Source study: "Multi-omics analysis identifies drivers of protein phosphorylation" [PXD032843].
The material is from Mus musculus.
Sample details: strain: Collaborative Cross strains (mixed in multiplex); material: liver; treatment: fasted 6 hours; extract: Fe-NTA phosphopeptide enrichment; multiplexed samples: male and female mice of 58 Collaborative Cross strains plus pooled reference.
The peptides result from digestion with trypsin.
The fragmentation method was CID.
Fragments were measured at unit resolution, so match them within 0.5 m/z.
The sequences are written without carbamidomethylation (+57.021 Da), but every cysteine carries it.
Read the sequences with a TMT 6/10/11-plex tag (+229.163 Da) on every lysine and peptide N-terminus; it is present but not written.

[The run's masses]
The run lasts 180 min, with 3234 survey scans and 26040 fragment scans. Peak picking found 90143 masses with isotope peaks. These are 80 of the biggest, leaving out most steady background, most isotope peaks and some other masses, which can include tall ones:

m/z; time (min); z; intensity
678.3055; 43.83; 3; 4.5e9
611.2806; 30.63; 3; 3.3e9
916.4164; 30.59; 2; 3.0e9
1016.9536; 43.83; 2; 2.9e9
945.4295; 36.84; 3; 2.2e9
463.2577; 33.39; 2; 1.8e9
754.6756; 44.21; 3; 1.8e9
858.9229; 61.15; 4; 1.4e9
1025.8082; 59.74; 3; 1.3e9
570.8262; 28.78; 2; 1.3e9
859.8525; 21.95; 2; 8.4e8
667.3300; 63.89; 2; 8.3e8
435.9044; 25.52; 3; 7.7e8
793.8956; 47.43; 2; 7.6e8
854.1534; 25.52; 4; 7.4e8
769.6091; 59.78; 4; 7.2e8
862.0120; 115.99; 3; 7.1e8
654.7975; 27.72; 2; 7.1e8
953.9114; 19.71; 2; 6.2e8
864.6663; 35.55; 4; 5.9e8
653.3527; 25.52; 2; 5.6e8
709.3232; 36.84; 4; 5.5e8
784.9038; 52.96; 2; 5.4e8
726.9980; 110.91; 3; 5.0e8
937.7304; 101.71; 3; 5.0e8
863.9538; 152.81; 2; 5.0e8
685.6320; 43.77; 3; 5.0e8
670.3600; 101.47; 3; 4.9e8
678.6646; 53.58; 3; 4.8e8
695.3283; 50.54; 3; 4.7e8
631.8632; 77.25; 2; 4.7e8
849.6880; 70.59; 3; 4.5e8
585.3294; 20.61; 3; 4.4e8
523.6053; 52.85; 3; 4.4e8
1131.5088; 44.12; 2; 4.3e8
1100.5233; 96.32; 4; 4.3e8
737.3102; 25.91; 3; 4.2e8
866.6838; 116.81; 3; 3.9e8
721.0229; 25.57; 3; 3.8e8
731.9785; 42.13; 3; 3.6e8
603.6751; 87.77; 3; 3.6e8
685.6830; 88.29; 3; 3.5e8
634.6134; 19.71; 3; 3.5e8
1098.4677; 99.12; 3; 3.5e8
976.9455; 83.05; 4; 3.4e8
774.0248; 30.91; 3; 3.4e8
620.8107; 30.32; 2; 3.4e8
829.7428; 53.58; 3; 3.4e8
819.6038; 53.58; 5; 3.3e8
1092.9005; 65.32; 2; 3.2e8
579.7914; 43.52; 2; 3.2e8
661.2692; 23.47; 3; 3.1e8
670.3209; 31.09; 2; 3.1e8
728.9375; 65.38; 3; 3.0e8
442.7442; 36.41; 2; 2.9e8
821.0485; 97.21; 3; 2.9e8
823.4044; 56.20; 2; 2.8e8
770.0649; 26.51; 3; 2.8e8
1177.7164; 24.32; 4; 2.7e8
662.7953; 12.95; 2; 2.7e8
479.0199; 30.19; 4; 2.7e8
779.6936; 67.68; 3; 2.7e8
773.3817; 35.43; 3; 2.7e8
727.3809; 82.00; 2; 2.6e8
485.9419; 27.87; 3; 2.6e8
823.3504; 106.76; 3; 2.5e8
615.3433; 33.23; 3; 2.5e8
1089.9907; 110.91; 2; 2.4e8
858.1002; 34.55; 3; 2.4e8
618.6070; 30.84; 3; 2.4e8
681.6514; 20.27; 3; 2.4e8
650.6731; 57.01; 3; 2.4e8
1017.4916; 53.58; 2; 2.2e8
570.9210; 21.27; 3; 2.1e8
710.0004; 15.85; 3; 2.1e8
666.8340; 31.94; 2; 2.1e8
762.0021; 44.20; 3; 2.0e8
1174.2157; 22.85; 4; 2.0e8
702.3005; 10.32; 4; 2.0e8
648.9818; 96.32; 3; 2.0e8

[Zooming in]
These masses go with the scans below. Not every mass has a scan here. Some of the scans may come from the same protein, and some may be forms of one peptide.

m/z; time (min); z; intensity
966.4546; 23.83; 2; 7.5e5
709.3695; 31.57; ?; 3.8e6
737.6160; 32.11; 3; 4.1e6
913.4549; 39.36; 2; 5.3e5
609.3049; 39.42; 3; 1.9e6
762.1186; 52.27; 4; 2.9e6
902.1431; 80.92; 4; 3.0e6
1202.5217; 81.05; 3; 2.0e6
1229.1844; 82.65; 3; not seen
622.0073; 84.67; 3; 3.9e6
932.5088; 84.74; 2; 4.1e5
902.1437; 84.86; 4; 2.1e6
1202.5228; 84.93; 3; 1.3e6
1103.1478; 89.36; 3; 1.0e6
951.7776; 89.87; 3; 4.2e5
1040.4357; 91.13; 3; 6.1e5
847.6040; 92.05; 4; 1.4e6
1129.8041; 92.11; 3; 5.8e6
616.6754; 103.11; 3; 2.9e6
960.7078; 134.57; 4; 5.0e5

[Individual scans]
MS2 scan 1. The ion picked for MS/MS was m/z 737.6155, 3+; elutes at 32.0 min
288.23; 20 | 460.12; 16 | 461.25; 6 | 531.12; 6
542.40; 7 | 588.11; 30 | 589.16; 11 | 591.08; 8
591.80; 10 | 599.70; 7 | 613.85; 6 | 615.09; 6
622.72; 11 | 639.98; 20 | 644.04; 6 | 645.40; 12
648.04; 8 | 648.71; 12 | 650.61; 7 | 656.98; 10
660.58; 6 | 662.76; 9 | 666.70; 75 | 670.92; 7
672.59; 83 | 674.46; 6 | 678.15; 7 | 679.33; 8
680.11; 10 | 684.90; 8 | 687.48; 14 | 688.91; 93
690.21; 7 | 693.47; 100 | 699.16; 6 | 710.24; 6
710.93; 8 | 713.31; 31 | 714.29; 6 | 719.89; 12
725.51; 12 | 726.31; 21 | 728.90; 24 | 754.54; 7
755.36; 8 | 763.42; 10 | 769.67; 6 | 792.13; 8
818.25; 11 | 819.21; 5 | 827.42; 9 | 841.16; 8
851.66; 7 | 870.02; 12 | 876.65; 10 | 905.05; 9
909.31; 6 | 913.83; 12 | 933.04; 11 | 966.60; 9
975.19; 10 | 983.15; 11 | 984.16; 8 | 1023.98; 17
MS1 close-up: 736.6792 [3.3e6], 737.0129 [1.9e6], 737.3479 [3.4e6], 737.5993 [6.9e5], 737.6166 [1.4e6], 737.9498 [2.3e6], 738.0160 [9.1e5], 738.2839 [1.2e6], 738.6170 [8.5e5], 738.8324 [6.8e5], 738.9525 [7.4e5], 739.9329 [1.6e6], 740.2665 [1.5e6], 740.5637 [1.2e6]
Interpretation: ADS[Phospho]DGDLS[Phospho]ENDDGAGDLR - highly likely
Protein: A-kinase anchor protein 8 (Akap8, Q9DBR0)
Peak labels: y2 at 288.23 | y4 at 460.12 | y4 isotope at 461.25 | y6 at 588.11 | y6 isotope at 589.16 | b9-H3PO4^2 at 591.08 | b9^2 at 639.98 | b10-H3PO4^2 at 648.04 | b4-H2O or y13-H3PO4^2 at 680.11 | y13^2 at 728.90 | b11^2 at 754.54 | b12-H3PO4^2 at 763.42 | y8 at 818.25 | y8 isotope at 819.21 | b14-H3PO4^2 at 827.42 | b13^2 at 841.16 | b6 at 870.02 | b14^2 at 876.65 | b15^2 at 905.05 | b7 at 983.15 | b7 isotope at 984.16

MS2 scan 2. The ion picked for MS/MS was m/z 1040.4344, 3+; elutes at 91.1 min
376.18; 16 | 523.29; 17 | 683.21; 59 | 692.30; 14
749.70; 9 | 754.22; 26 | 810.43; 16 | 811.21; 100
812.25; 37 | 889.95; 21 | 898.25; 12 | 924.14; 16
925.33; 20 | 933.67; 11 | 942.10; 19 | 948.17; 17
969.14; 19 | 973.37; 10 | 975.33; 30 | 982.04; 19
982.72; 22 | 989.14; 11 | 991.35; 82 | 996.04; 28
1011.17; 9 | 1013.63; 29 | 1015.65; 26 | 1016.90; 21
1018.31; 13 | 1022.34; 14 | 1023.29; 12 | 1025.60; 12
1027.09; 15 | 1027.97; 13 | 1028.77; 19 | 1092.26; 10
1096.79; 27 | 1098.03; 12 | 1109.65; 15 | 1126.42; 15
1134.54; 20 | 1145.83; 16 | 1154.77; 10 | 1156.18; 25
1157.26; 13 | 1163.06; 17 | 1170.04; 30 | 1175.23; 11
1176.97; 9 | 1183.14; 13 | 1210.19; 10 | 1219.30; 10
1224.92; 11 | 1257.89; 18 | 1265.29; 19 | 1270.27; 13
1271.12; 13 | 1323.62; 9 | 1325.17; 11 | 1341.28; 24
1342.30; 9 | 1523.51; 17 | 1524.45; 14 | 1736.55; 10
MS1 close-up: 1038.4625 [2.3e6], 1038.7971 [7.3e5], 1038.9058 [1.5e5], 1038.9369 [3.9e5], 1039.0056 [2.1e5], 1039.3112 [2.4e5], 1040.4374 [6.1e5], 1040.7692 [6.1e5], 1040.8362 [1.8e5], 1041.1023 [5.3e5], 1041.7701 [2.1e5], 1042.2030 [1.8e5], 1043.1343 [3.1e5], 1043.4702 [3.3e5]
Interpretation: NES[Phospho]EEEENAS[Phospho]LDEQDSLGACFK - almost certain
Protein: Histone lysine demethylase PHF8 (Phf8, Q80TJ7)
Peak labels: y1 at 376.18 | y2 at 523.29 | y3 at 683.21 | y10^2 at 692.30 | y11^2 at 749.70 | y4 at 754.22 | y5 at 811.21 | y5 isotope at 812.25 | y13^2 at 889.95 | b5 at 898.25 | b13-H2O^2 or y6 at 924.14 | y14^2 at 925.33 | b13^2 or y15-H3PO4^2 at 933.67 | b14-H3PO4^2 at 948.17 | y15-H2O^2 at 973.37 | y15^2 at 982.72 | b6 at 1027.09 | y8 at 1126.42 | b18-H3PO4^2 at 1134.54 | b17-H2O^2 at 1145.83 | b17^2 at 1154.77 | b7 at 1156.18 | b7 isotope at 1157.26 | b19-H3PO4^2 at 1170.04 | b18^2 at 1183.14 | b19^2 at 1219.30 | b8 at 1270.27 | b8 isotope at 1271.12 | b21-H3PO4^2 or y20^2 at 1323.62 | b9 at 1341.28 | b9 isotope at 1342.30 | b11-H3PO4 at 1523.51 | b11-H3PO4 isotope at 1524.45 | b12 at 1736.55

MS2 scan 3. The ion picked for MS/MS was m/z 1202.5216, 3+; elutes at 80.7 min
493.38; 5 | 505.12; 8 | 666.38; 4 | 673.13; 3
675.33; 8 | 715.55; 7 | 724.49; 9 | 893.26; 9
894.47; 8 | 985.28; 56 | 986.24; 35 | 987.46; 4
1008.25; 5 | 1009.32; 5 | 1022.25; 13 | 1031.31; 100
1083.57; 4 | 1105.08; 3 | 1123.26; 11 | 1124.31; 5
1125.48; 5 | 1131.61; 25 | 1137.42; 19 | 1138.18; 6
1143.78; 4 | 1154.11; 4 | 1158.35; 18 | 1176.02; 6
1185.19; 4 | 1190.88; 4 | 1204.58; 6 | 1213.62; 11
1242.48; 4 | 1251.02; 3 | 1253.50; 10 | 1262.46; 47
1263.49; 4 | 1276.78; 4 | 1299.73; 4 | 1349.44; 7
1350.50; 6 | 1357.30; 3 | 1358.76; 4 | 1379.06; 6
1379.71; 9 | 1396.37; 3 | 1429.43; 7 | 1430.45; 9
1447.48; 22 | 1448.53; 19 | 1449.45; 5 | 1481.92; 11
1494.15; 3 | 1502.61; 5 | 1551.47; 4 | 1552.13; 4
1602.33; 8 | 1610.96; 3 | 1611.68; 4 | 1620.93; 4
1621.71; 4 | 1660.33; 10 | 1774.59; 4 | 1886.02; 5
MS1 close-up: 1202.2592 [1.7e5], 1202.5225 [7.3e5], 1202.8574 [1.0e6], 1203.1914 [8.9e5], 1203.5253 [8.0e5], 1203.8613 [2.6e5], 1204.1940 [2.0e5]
Interpretation: CDGS[Phospho]PRTPPST[Phospho]PPATANLSADDDFQNTDLR - about even; alternatively CDGS[Phospho]PRTPPSTPPATANLS[Phospho]ADDDFQNTDLR - less likely; alternatively CDGS[Phospho]PRTPPS[Phospho]TPPATANLSADDDFQNTDLR - less likely
Localization is not certain.
Protein: Deoxynucleoside triphosphate triphosphohydrolase SAMHD1 (Samhd1, Q60710), if the peptide is right
Peak labels, assuming the first: b7-H3PO4^2 at 493.38 | b2 at 505.12 | b11-H3PO4^2 at 724.49 | y7 at 893.26 | b7-H3PO4 at 985.28 | b7-H3PO4 isotope at 986.24 | y8 at 1008.25 | y19-H2O^2 or y19-NH3^2 at 1022.25 | y19^2 at 1031.31 | y9 at 1123.26 | y9 isotope at 1124.31 | y22^2 at 1213.62 | y23-NH3^2 or y23-H2O^2 at 1253.50 | y23^2 at 1262.46 | b22^2 at 1299.73 | y12 at 1396.37 | b24^2 at 1430.45 | b11-H3PO4 at 1447.48 | b11-H3PO4 isotope at 1448.53 | b26-H3PO4^2 at 1502.61 | b27^2 at 1602.33

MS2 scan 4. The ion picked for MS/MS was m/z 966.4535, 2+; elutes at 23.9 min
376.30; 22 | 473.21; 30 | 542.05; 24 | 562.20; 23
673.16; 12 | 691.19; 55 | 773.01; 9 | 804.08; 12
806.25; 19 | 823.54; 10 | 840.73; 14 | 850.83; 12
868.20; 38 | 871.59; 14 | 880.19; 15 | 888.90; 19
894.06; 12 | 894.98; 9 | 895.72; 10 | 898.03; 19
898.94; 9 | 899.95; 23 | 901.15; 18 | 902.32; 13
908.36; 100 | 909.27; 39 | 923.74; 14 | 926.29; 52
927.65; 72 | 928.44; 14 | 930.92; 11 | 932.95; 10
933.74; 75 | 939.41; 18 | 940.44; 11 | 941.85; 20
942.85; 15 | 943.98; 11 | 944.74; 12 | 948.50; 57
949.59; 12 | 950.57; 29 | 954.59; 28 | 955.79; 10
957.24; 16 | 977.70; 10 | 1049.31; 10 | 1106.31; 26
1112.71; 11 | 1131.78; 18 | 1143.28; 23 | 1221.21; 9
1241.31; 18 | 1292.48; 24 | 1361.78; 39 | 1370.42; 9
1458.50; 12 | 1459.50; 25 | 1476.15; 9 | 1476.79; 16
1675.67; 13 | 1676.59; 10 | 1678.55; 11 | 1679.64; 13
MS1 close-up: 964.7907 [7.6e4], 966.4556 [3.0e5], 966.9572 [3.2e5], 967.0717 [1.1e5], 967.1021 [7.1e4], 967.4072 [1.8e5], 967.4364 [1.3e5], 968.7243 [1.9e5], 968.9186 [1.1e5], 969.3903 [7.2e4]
Interpretation: QDS[Phospho]SVGNEDESVK - about even; alternatively QDSS[Phospho]VGNEDESVK - about even
Localization is not certain.
Protein: Gem-associated protein 5 (Gemin5, Q8BX17)
Peak labels, assuming the first: y1 at 376.30 | b2 at 473.21 | b3-H3PO4 at 542.05 | y3 at 562.20 | y4-H2O at 673.16 | y4 at 691.19 | y5 at 806.25 | prec-H2O^2 at 957.24 | y7 at 1049.31 | y8 at 1106.31 | b9-H3PO4 at 1143.28 | b9 at 1241.31 | y10 at 1292.48 | b10 at 1370.42 | b12-H3PO4 at 1458.50 | y11 at 1459.50

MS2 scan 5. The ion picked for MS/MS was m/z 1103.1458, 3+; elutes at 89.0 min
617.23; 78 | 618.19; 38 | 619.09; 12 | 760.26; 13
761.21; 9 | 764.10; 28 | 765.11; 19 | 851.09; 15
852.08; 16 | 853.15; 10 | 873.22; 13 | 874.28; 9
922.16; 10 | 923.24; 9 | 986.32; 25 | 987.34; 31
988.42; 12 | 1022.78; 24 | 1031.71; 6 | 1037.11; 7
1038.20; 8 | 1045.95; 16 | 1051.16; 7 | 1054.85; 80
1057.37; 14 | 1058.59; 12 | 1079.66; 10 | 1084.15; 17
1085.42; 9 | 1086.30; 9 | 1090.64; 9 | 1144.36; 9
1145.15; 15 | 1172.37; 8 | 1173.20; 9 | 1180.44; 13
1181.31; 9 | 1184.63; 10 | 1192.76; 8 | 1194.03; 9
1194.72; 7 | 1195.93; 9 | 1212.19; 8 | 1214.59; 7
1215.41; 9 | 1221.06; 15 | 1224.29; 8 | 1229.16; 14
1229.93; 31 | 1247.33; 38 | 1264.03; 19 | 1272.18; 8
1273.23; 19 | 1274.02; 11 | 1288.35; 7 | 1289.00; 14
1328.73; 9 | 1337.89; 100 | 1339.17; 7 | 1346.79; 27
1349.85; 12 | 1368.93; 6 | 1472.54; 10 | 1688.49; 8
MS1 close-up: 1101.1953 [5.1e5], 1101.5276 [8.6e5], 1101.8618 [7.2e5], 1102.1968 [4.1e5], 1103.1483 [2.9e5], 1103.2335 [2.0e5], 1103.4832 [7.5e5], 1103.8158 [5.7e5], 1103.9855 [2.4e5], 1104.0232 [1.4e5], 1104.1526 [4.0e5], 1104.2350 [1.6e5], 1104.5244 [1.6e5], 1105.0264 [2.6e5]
Interpretation: ESQSVLIADGDGSEVS[Phospho]DEEEASFPSEER - about even; alternatively ESQSVLIADGDGS[Phospho]EVSDEEEASFPSEER - less likely
Localization is not certain.
Protein: Cyclin-G-associated kinase (Gak, Q99KY4)
Peak labels, assuming the first: y5 at 617.23 | y5 isotope at 618.19 | b5 at 760.26 | y6 at 764.10 | y7 at 851.09 | b6 at 873.22 | b6 isotope at 874.28 | y8 at 922.16 | b7 at 986.32 | y9 at 1051.16 | b8 at 1057.37 | b19-H3PO4^2 at 1079.66 | b20-H3PO4^2 or a9 at 1144.36 | b9 at 1172.37 | y10 at 1180.44 | y10 isotope at 1181.31 | b22^2 at 1272.18

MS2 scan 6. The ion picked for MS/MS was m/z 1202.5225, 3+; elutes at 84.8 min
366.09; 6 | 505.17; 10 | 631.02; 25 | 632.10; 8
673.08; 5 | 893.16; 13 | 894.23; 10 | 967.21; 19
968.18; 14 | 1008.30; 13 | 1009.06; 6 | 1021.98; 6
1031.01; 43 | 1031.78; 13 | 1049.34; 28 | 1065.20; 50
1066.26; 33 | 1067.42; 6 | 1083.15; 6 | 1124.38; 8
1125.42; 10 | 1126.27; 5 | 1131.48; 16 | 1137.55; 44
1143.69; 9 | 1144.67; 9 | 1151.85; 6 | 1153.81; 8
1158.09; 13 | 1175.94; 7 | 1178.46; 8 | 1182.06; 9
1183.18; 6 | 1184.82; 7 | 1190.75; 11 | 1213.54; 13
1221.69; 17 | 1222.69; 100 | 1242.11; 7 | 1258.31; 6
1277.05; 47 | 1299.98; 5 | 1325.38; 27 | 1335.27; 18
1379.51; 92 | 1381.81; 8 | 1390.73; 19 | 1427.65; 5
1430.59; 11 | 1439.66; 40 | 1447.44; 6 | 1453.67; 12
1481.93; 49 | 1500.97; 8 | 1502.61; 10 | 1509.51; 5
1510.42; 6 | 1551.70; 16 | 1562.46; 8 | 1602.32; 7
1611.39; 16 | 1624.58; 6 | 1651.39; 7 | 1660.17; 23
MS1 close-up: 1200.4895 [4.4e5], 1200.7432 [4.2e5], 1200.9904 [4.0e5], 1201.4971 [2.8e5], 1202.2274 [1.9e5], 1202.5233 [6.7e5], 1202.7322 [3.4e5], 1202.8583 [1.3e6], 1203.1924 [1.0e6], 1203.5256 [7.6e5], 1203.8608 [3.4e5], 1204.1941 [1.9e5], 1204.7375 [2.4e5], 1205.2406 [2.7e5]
Interpretation: CDGS[Phospho]PRTPPST[Phospho]PPATANLSADDDFQNTDLR - about even; alternatively CDGS[Phospho]PRTPPS[Phospho]TPPATANLSADDDFQNTDLR - less likely; alternatively CDGS[Phospho]PRT[Phospho]PPSTPPATANLSADDDFQNTDLR - less likely; alternatively CDGS[Phospho]PRTPPSTPPATANLS[Phospho]ADDDFQNTDLR - less likely
Localization is not certain.
Protein: Deoxynucleoside triphosphate triphosphohydrolase SAMHD1 (Samhd1, Q60710)
Peak labels, assuming the first: b2 at 505.17 | y8 at 1008.30 | y19-H2O^2 at 1021.98 | y19^2 at 1031.01 | b17^2 at 1049.34 | b20^2 at 1184.82 | y22^2 at 1213.54 | b21^2 at 1242.11 | y12-NH3 at 1379.51 | y25^2 at 1390.73 | b24^2 at 1430.59 | b11-H3PO4 at 1447.44 | b26-H3PO4^2 or y28-H3PO4^2 at 1502.61 | y13 at 1509.51 | y13 isotope at 1510.42 | b27^2 at 1602.32 | b12-H2O at 1624.58 | b28^2 at 1660.17

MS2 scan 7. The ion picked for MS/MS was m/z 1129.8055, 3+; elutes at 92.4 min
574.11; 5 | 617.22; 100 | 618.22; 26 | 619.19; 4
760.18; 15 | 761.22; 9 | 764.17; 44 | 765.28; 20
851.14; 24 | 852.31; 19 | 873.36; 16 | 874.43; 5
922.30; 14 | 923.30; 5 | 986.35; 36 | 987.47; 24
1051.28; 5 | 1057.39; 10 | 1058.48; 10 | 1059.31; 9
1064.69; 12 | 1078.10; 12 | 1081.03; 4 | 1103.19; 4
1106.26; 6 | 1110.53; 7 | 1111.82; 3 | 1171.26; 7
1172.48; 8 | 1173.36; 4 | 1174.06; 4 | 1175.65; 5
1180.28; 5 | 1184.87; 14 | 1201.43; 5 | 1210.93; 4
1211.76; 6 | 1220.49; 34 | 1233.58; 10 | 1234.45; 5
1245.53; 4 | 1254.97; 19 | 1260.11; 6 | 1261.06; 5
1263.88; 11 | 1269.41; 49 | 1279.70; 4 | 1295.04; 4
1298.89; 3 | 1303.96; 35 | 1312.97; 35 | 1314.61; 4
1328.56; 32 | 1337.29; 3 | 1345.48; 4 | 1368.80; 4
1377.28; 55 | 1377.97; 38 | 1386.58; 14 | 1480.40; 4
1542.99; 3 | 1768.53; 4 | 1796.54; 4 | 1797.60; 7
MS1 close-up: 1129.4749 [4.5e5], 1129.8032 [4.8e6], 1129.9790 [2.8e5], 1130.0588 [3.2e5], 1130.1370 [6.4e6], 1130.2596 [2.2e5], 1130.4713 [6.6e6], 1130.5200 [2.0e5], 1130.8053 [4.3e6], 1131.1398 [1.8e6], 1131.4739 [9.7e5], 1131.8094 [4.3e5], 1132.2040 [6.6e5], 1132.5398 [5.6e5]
Interpretation: ESQSVLIADGDGS[Phospho]EVS[Phospho]DEEEASFPSEER - highly likely
Protein: Cyclin-G-associated kinase (Gak, Q99KY4)
Peak labels: b3 at 574.11 | y5 at 617.22 | y5 isotope at 618.22 | b5 at 760.18 | b5 isotope at 761.22 | y6 at 764.17 | y6 isotope at 765.28 | y7 at 851.14 | b6 at 873.36 | b6 isotope at 874.43 | y8 at 922.30 | y8 isotope at 923.30 | b7 at 986.35 | b7 isotope at 987.47 | y9 at 1051.28 | b8 at 1057.39 | b9 at 1172.48 | b9 isotope at 1173.36 | y10 at 1180.28 | b20-H3PO4^2 at 1184.87 | b20^2 at 1233.58 | b22-H3PO4^2 at 1263.88 | b21^2 at 1269.41 | b22^2 at 1312.97 | b15 at 1796.54

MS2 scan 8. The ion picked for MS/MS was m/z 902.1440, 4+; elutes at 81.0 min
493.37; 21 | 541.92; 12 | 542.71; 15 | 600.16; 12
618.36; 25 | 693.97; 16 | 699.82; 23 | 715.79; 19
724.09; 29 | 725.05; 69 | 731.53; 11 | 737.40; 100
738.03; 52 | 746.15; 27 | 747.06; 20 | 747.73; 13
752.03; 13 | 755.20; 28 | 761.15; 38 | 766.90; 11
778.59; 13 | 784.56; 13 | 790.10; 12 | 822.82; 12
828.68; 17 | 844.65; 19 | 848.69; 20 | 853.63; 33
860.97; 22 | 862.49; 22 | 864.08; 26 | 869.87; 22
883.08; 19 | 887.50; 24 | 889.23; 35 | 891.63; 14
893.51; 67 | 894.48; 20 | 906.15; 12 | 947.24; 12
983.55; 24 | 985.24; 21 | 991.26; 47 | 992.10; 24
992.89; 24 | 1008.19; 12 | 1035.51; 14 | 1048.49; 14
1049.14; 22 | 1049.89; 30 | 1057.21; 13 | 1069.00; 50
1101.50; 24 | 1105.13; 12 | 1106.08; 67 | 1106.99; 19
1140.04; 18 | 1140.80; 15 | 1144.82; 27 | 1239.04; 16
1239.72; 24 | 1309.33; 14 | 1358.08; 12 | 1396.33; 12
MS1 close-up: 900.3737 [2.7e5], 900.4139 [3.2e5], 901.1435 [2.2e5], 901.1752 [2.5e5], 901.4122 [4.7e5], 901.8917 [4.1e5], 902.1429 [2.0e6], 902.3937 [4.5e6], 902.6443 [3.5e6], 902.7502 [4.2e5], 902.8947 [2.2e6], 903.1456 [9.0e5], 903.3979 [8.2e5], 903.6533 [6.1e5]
Interpretation: CDGS[Phospho]PRTPPST[Phospho]PPATANLSADDDFQNTDLR - less likely; alternatively CDGS[Phospho]PRTPPS[Phospho]TPPATANLSADDDFQNTDLR - less likely; alternatively CDGSPRT[Phospho]PPST[Phospho]PPATANLSADDDFQNTDLR - less likely; alternatively CDGSPRT[Phospho]PPS[Phospho]TPPATANLSADDDFQNTDLR - less likely
Localization is not certain.
Protein: Deoxynucleoside triphosphate triphosphohydrolase SAMHD1 (Samhd1, Q60710), if the peptide is right
Peak labels, assuming the first: b7-H3PO4^2 at 493.37 | b8-H3PO4^2 at 541.92 | y5 at 618.36 | y7 at 893.51 | y7 isotope at 894.48 | b14^2 at 906.15 | b17^2 at 1049.14

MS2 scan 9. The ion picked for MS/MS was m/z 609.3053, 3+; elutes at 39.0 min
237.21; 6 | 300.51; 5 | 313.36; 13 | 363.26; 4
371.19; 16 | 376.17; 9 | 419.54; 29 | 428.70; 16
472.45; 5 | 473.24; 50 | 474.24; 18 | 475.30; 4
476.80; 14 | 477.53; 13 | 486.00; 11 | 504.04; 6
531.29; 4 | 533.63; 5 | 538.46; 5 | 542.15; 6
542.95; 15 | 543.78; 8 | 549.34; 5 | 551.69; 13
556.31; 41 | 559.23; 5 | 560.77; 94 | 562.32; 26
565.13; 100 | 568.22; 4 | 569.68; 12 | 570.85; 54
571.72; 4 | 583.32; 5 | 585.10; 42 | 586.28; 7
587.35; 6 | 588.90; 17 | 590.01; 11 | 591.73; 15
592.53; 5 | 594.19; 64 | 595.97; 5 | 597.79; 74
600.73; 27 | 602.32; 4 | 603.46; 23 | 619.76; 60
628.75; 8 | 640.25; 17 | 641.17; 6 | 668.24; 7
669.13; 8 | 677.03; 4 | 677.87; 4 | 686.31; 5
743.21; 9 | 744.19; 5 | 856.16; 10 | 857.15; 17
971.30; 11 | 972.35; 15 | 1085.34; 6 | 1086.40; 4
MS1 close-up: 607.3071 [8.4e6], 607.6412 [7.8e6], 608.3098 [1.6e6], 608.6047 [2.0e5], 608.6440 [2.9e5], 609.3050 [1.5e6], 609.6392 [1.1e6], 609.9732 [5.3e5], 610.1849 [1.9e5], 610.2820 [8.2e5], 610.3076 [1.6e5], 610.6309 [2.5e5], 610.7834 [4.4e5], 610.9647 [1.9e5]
Interpretation: EPETGLDNTS[Phospho]PK - highly likely
Protein: Cyclin-G-associated kinase (Gak, Q99KY4)
Peak labels: y2^2 at 237.21 | y4^2 at 371.19 | y1 at 376.17 | b6^2 at 428.70 | y2 at 473.24 | y2 isotope at 474.24 | y6-H2O^2 at 476.80 | y6^2 or b7^2 at 486.00 | y8^2 at 570.85 | b3 at 585.10 | b3 isotope at 586.28 | b9^2 at 594.19 | prec-H2O^3 at 603.46 | b10-H3PO4^2 at 628.75 | y3 at 640.25 | y3 isotope at 641.17 | b4 at 686.31 | b5 at 743.21 | b5 isotope at 744.19 | b7 at 971.30 | b8 at 1085.34 | b8 isotope at 1086.40

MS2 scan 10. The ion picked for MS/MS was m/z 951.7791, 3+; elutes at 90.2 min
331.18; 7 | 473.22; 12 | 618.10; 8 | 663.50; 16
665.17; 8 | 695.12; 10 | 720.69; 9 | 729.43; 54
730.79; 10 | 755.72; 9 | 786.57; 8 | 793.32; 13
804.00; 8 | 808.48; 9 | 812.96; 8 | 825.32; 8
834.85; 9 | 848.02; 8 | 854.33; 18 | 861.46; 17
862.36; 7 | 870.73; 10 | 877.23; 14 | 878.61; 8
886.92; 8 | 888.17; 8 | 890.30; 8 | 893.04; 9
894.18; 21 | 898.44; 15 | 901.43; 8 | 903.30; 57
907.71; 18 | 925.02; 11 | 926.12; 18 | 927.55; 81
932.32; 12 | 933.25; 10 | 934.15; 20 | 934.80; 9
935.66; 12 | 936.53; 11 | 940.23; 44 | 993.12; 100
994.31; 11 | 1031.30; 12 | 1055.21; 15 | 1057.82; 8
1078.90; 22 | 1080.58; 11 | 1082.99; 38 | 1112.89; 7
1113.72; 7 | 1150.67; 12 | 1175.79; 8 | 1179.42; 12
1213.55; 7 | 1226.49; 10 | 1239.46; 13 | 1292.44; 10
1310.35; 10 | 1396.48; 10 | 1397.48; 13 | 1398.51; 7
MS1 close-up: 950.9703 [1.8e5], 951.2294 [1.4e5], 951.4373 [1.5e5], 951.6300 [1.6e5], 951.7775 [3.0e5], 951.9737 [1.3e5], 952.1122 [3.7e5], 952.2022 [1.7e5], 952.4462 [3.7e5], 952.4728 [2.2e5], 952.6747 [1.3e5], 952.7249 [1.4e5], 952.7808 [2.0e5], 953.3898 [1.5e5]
Interpretation: TPPST[Phospho]PPATANLSADDDFQNTDLR - about even; alternatively TPPS[Phospho]TPPATANLSADDDFQNTDLR - about even; alternatively T[Phospho]PPSTPPATANLSADDDFQNTDLR - less likely
Localization is not certain.
Protein: Deoxynucleoside triphosphate triphosphohydrolase SAMHD1 (Samhd1, Q60710)
Peak labels, assuming the first: b1 at 331.18 | y5 at 618.10 | b12^2 at 729.43 | y13^2 at 755.72 | b5 at 793.32 | b14^2 at 808.48 | y15^2 at 848.02 | b6 at 890.30 | y16^2 at 898.44 | b17-H3PO4^2 at 932.32 | y17^2 at 934.15 | y19^2 at 1031.30 | b20^2 at 1175.79 | b21^2 at 1226.49 | y11-NH3 at 1292.44 | y12 at 1396.48

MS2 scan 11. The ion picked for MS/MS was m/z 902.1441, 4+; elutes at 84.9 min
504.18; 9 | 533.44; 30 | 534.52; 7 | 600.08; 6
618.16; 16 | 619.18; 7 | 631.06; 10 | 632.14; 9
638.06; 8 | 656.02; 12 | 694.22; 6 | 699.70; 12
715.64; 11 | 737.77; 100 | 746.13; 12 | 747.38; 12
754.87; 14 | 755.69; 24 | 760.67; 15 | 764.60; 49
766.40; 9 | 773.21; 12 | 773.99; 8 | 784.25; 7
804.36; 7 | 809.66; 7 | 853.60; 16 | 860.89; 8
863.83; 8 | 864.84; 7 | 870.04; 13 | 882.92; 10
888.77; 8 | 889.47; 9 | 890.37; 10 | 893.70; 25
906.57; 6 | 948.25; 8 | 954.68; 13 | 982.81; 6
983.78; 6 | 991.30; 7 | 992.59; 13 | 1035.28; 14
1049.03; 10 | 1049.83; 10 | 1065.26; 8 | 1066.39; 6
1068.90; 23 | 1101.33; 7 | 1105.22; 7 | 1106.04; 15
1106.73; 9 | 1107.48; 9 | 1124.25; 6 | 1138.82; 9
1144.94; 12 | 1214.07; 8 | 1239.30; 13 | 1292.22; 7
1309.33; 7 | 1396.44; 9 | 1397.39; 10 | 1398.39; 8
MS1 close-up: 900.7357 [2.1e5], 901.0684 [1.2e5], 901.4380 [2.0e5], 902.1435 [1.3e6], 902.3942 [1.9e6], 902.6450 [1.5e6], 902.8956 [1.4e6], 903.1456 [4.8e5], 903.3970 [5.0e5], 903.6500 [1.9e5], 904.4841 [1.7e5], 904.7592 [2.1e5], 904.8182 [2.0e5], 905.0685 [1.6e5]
Interpretation: CDGS[Phospho]PRTPPST[Phospho]PPATANLSADDDFQNTDLR - less likely; alternatively CDGS[Phospho]PRT[Phospho]PPSTPPATANLSADDDFQNTDLR - less likely; alternatively CDGSPRT[Phospho]PPST[Phospho]PPATANLSADDDFQNTDLR - less likely; alternatively CDGS[Phospho]PRTPPS[Phospho]TPPATANLSADDDFQNTDLR - less likely
Localization is not certain.
Protein: Deoxynucleoside triphosphate triphosphohydrolase SAMHD1 (Samhd1, Q60710), if the peptide is right
Peak labels, assuming the first: y4 at 504.18 | y5 at 618.16 | y5 isotope at 619.18 | b4-H3PO4 at 631.06 | y6 at 746.13 | b11^2 or b12-H3PO4^2 at 773.21 | y16-H2O^2 at 889.47 | y8-NH3 at 991.30 | b17^2 at 1049.03 | b7-H2O at 1065.26 | y11 at 1309.33 | y12 at 1396.44

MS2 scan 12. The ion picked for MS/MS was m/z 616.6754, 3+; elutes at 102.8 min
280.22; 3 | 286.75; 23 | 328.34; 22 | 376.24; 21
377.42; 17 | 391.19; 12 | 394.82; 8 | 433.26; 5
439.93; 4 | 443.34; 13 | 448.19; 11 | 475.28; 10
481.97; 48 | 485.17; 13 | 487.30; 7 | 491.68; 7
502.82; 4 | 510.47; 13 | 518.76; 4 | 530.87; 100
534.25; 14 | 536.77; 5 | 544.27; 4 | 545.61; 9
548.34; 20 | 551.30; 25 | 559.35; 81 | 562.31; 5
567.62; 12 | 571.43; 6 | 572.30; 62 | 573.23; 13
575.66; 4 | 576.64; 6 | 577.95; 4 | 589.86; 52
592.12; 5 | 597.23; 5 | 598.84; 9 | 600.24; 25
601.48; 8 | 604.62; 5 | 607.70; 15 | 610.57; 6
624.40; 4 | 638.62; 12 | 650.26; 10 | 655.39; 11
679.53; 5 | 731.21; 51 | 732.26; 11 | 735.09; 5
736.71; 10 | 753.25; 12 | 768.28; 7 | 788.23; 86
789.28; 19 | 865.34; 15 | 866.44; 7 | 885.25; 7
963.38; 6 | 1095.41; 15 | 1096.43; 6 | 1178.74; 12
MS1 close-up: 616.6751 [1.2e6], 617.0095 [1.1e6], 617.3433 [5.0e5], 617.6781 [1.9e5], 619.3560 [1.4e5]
Interpretation: EQIMGPPIT[Phospho]PVK - almost certain
Protein: Deoxynucleoside triphosphate triphosphohydrolase SAMHD1 (Samhd1, Q60710)
Peak labels: y3^2 at 286.75 | y1 at 376.24 | y6-H3PO4^2 at 433.26 | b6^2 at 443.34 | y2 at 475.28 | y6^2 or y7-H3PO4^2 at 481.97 | b2 at 487.30 | b7^2 at 491.68 | y8-H3PO4^2 at 510.47 | y7^2 at 530.87 | b8^2 at 548.34 | y8^2 at 559.35 | y3 at 572.30 | y3 isotope at 573.23 | y9-H3PO4^2 at 575.66 | b9-H3PO4^2 at 589.86 | b3 at 600.24 | b9^2 or b10-H3PO4^2 at 638.62 | y4-H3PO4 at 655.39 | b4 at 731.21 | b4 isotope at 732.26 | y4 at 753.25 | y5-H3PO4 at 768.28 | b5 at 788.23 | b5 isotope at 789.28 | b6 at 885.25 | y6 at 963.38 | b8 at 1095.41 | b8 isotope at 1096.43

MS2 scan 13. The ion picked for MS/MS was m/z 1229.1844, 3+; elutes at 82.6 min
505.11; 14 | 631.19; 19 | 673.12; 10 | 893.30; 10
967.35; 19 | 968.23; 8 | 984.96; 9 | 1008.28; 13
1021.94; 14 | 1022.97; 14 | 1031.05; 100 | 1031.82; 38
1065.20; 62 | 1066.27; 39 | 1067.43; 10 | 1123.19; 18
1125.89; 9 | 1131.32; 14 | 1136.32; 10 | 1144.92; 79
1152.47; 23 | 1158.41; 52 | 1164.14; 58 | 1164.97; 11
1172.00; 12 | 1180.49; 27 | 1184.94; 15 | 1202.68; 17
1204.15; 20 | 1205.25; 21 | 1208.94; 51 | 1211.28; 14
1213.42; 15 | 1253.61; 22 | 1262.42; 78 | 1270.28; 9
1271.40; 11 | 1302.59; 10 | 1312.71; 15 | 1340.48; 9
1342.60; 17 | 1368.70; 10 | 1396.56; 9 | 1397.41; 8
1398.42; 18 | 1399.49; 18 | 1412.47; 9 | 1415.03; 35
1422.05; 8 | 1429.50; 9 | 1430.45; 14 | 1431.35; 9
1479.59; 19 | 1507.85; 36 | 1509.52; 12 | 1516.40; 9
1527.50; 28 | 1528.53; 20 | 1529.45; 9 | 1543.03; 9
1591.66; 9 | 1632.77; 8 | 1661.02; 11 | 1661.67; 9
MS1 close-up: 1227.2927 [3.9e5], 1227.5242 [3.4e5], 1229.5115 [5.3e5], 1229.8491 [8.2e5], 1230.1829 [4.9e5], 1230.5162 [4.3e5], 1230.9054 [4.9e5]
Interpretation: CDGS[Phospho]PRTPPS[Phospho]T[Phospho]PPATANLSADDDFQNTDLR - less likely; alternatively CDGS[Phospho]PRT[Phospho]PPST[Phospho]PPATANLSADDDFQNTDLR - less likely; alternatively CDGS[Phospho]PRTPPST[Phospho]PPAT[Phospho]ANLSADDDFQNTDLR - less likely; alternatively CDGS[Phospho]PRT[Phospho]PPS[Phospho]TPPATANLSADDDFQNTDLR - less likely
Localization is not certain.
Protein: Deoxynucleoside triphosphate triphosphohydrolase SAMHD1 (Samhd1, Q60710), if the peptide is right
Peak labels, assuming the first: b4-H3PO4 at 631.19 | y7 at 893.30 | y8 at 1008.28 | y19^2 at 1031.05 | a8 at 1152.47 | b8 at 1180.49 | y21^2 at 1205.25 | y22^2 at 1253.61 | y12 at 1396.56 | y12 isotope at 1397.41 | y25^2 or y26-H3PO4^2 at 1430.45 | y26^2 at 1479.59 | y13 at 1509.52 | b11-H3PO4 at 1527.50 | b11-H3PO4 isotope at 1528.53

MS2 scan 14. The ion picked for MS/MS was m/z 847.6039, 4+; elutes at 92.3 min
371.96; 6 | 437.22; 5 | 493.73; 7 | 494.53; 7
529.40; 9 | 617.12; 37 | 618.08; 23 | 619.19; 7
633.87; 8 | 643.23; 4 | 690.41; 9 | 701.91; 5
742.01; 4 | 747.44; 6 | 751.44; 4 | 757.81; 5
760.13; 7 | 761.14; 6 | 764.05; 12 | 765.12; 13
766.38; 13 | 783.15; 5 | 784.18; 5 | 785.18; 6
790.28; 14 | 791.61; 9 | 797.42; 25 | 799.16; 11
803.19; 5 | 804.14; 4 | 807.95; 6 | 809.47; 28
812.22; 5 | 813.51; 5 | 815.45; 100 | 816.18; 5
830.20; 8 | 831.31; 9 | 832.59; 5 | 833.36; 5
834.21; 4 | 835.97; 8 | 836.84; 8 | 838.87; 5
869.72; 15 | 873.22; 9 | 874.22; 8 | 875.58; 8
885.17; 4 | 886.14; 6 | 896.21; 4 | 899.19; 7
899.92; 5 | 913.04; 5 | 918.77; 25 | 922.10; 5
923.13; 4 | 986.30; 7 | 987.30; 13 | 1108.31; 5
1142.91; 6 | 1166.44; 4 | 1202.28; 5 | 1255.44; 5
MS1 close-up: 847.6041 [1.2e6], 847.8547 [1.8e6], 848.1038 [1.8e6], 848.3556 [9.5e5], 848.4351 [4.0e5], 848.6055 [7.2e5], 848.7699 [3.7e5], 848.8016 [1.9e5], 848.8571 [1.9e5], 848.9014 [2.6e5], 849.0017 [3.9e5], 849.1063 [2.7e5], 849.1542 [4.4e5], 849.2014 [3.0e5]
The same neutral mass as scan 7, at another charge and at about the same time. A modification may sit on another residue here, which would move the fragments between the two sites. Recurring here: scan 7's b5, b6, b7, y5 and y6.
Interpretation: ESQSVLIADGDGSEVS[Phospho]DEEEAS[Phospho]FPSEER - more likely than not
Protein: Cyclin-G-associated kinase (Gak, Q99KY4), if the peptide is right
Peak labels: y5 at 617.12 | b5 at 760.13 | y6 at 764.05 | b14^2 at 809.47 | y13^2 at 835.97 | b6 at 873.22 | b7 at 986.30 | y19^2 at 1108.31

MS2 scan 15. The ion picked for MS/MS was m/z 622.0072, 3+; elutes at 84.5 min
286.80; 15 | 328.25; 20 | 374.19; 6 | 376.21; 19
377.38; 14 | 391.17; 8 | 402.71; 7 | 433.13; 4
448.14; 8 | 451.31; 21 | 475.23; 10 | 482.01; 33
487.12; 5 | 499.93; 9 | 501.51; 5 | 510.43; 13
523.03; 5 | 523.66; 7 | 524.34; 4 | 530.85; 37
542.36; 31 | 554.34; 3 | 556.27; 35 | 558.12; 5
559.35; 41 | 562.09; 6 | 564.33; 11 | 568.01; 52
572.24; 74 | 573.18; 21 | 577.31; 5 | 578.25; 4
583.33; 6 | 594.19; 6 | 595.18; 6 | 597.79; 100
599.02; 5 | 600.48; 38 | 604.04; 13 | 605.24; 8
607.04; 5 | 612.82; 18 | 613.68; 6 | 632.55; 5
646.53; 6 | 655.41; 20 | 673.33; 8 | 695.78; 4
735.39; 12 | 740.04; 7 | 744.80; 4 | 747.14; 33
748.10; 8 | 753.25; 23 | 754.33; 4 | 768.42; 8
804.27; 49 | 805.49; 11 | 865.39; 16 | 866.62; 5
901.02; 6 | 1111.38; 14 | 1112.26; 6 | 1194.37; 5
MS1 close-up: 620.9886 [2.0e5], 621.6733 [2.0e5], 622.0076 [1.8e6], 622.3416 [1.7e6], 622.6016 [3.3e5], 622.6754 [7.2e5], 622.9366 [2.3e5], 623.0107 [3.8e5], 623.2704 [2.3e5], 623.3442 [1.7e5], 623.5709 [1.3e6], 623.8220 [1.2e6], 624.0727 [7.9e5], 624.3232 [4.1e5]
Compared with scan 12, the neutral mass is about 16.00 Da heavier. The peaks in common include that scan's b2, y1, y2, y3, y3^2, y4, y7^2 and y8^2. Shifted by that mass, divided by the ion's charge: scan 12's b4 to 747.14, b5 to 804.27, b6^2 to 451.31, b7^2 to 499.93, b8 to 1111.38.
Interpretation: EQIM[Oxidation]GPPIT[Phospho]PVK - almost certain
Protein: Deoxynucleoside triphosphate triphosphohydrolase SAMHD1 (Samhd1, Q60710)
Peak labels: y3^2 at 286.80 | y4-H3PO4^2 at 328.25 | y1 at 376.21 | y6-H3PO4^2 at 433.13 | b6^2 at 451.31 | y2 at 475.23 | y6^2 or y7-H3PO4^2 at 482.01 | b2 at 487.12 | b7^2 at 499.93 | y8-H3PO4^2 at 510.43 | y7^2 at 530.85 | y3-H2O at 554.34 | b8^2 at 556.27 | y8^2 at 559.35 | y3 at 572.24 | y3 isotope at 573.18 | b9-H3PO4^2 at 597.79 | y4-H3PO4 at 655.41 | b4 at 747.14 | b4 isotope at 748.10 | y4 at 753.25 | y4 isotope at 754.33 | y5-H3PO4 at 768.42 | b5 at 804.27 | y6-H3PO4 at 865.39 | b8 at 1111.38 | b8 isotope at 1112.26 | b9-H3PO4 at 1194.37

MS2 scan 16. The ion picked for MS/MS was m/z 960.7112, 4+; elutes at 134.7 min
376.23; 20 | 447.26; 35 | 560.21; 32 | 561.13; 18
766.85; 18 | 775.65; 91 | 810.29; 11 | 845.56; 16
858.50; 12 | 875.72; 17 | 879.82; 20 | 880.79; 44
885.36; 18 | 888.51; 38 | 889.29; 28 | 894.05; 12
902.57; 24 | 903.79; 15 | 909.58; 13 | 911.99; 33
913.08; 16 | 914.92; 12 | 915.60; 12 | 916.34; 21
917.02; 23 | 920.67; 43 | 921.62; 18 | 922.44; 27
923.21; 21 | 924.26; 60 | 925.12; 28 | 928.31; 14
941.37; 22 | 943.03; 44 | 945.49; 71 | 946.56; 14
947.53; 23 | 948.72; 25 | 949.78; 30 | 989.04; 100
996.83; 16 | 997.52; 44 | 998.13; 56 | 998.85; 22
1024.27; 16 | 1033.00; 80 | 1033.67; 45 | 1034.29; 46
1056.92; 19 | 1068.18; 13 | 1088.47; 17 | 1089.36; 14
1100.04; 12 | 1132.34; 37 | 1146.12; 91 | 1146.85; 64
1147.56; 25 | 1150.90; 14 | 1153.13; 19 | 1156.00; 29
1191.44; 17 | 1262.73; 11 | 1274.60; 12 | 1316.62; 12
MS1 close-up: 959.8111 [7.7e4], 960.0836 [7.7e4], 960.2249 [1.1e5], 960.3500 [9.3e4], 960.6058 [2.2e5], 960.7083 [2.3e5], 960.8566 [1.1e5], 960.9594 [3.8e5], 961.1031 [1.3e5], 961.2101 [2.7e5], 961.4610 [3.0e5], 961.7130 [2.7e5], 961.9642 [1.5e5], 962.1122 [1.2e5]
Interpretation: TNDGGLAAGS[Phospho]PAMHVASFAPEPCTDNSDSLIAK - more likely than not; alternatively TNDGGLAAGSPAMHVAS[Phospho]FAPEPCTDNSDSLIAK - less likely
Localization is not certain.
Protein: A-kinase anchor protein 8 (Akap8, Q9DBR0)
Peak labels, assuming the first: y1 at 376.23 | y2 at 447.26 | y3 or b3 at 560.21 | b7 or y6-NH3 at 858.50 | y6 at 875.72 | b16^2 at 880.79 | y14^2 at 888.51 | b17^2 or y15^2 at 924.26 | b18-H3PO4^2 at 948.72 | y16^2 or b18^2 at 997.52 | b19^2 at 1033.00 | b21^2 at 1146.12 | y9 at 1191.44 | b23^2 or y10-H2O at 1274.60

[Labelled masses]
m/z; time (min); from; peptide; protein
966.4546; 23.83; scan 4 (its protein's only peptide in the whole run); QDS[Phospho]SVGNEDESVK (site uncertain); Gemin5 (rests on one peptide)
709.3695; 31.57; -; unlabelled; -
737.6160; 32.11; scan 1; ADS[Phospho]DGDLS[Phospho]ENDDGAGDLR; Akap8
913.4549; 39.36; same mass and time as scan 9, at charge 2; EPETGLDNTS[Phospho]PK; Gak
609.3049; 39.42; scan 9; EPETGLDNTS[Phospho]PK; Gak
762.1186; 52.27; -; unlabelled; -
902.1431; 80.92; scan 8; CDGS[Phospho]PRTPPST[Phospho]PPATANLSADDDFQNTDLR (only a guess); Samhd1, if the peptide is right
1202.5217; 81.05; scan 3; CDGS[Phospho]PRTPPST[Phospho]PPATANLSADDDFQNTDLR (only a guess); Samhd1, if the peptide is right
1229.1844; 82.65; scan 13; CDGS[Phospho]PRTPPS[Phospho]T[Phospho]PPATANLSADDDFQNTDLR (only a guess); Samhd1, if the peptide is right
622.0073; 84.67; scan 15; EQIM[Oxidation]GPPIT[Phospho]PVK; Samhd1
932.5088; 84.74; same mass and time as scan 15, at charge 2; EQIM[Oxidation]GPPIT[Phospho]PVK; Samhd1
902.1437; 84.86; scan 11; CDGS[Phospho]PRTPPST[Phospho]PPATANLSADDDFQNTDLR (only a guess); Samhd1, if the peptide is right
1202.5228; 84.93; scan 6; CDGS[Phospho]PRTPPST[Phospho]PPATANLSADDDFQNTDLR (site uncertain); Samhd1
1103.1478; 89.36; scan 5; ESQSVLIADGDGSEVS[Phospho]DEEEASFPSEER (site uncertain); Gak
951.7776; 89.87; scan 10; TPPST[Phospho]PPATANLSADDDFQNTDLR (site uncertain); Samhd1
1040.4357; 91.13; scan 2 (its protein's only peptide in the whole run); NES[Phospho]EEEENAS[Phospho]LDEQDSLGACFK; Phf8 (rests on one peptide)
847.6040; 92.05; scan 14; ESQSVLIADGDGSEVS[Phospho]DEEEAS[Phospho]FPSEER (uncertain); Gak, if the peptide is right
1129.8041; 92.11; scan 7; ESQSVLIADGDGS[Phospho]EVS[Phospho]DEEEASFPSEER; Gak
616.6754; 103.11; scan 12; EQIMGPPIT[Phospho]PVK; Samhd1
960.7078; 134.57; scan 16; TNDGGLAAGS[Phospho]PAMHVASFAPEPCTDNSDSLIAK (site uncertain); Akap8

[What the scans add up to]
- Scans 1 and 16: 2 peptides of A-kinase anchor protein 8 (Akap8, Q9DBR0). These scans cover residues 63-95 and 318-335 of its 687 residues.
- Scans 5, 7 and 9: 2 peptides of Cyclin-G-associated kinase (Gak, Q99KY4). These scans cover residues 800-839 of its 1305 residues. Scan 14 may belong here too.
- Scans 6, 10, 12 and 15: 3 peptides of Deoxynucleoside triphosphate triphosphohydrolase SAMHD1 (Samhd1, Q60710). These scans cover residues 46-75 and 302-313 of its 658 residues. Scans 3, 8, 11 and 13 may belong here too.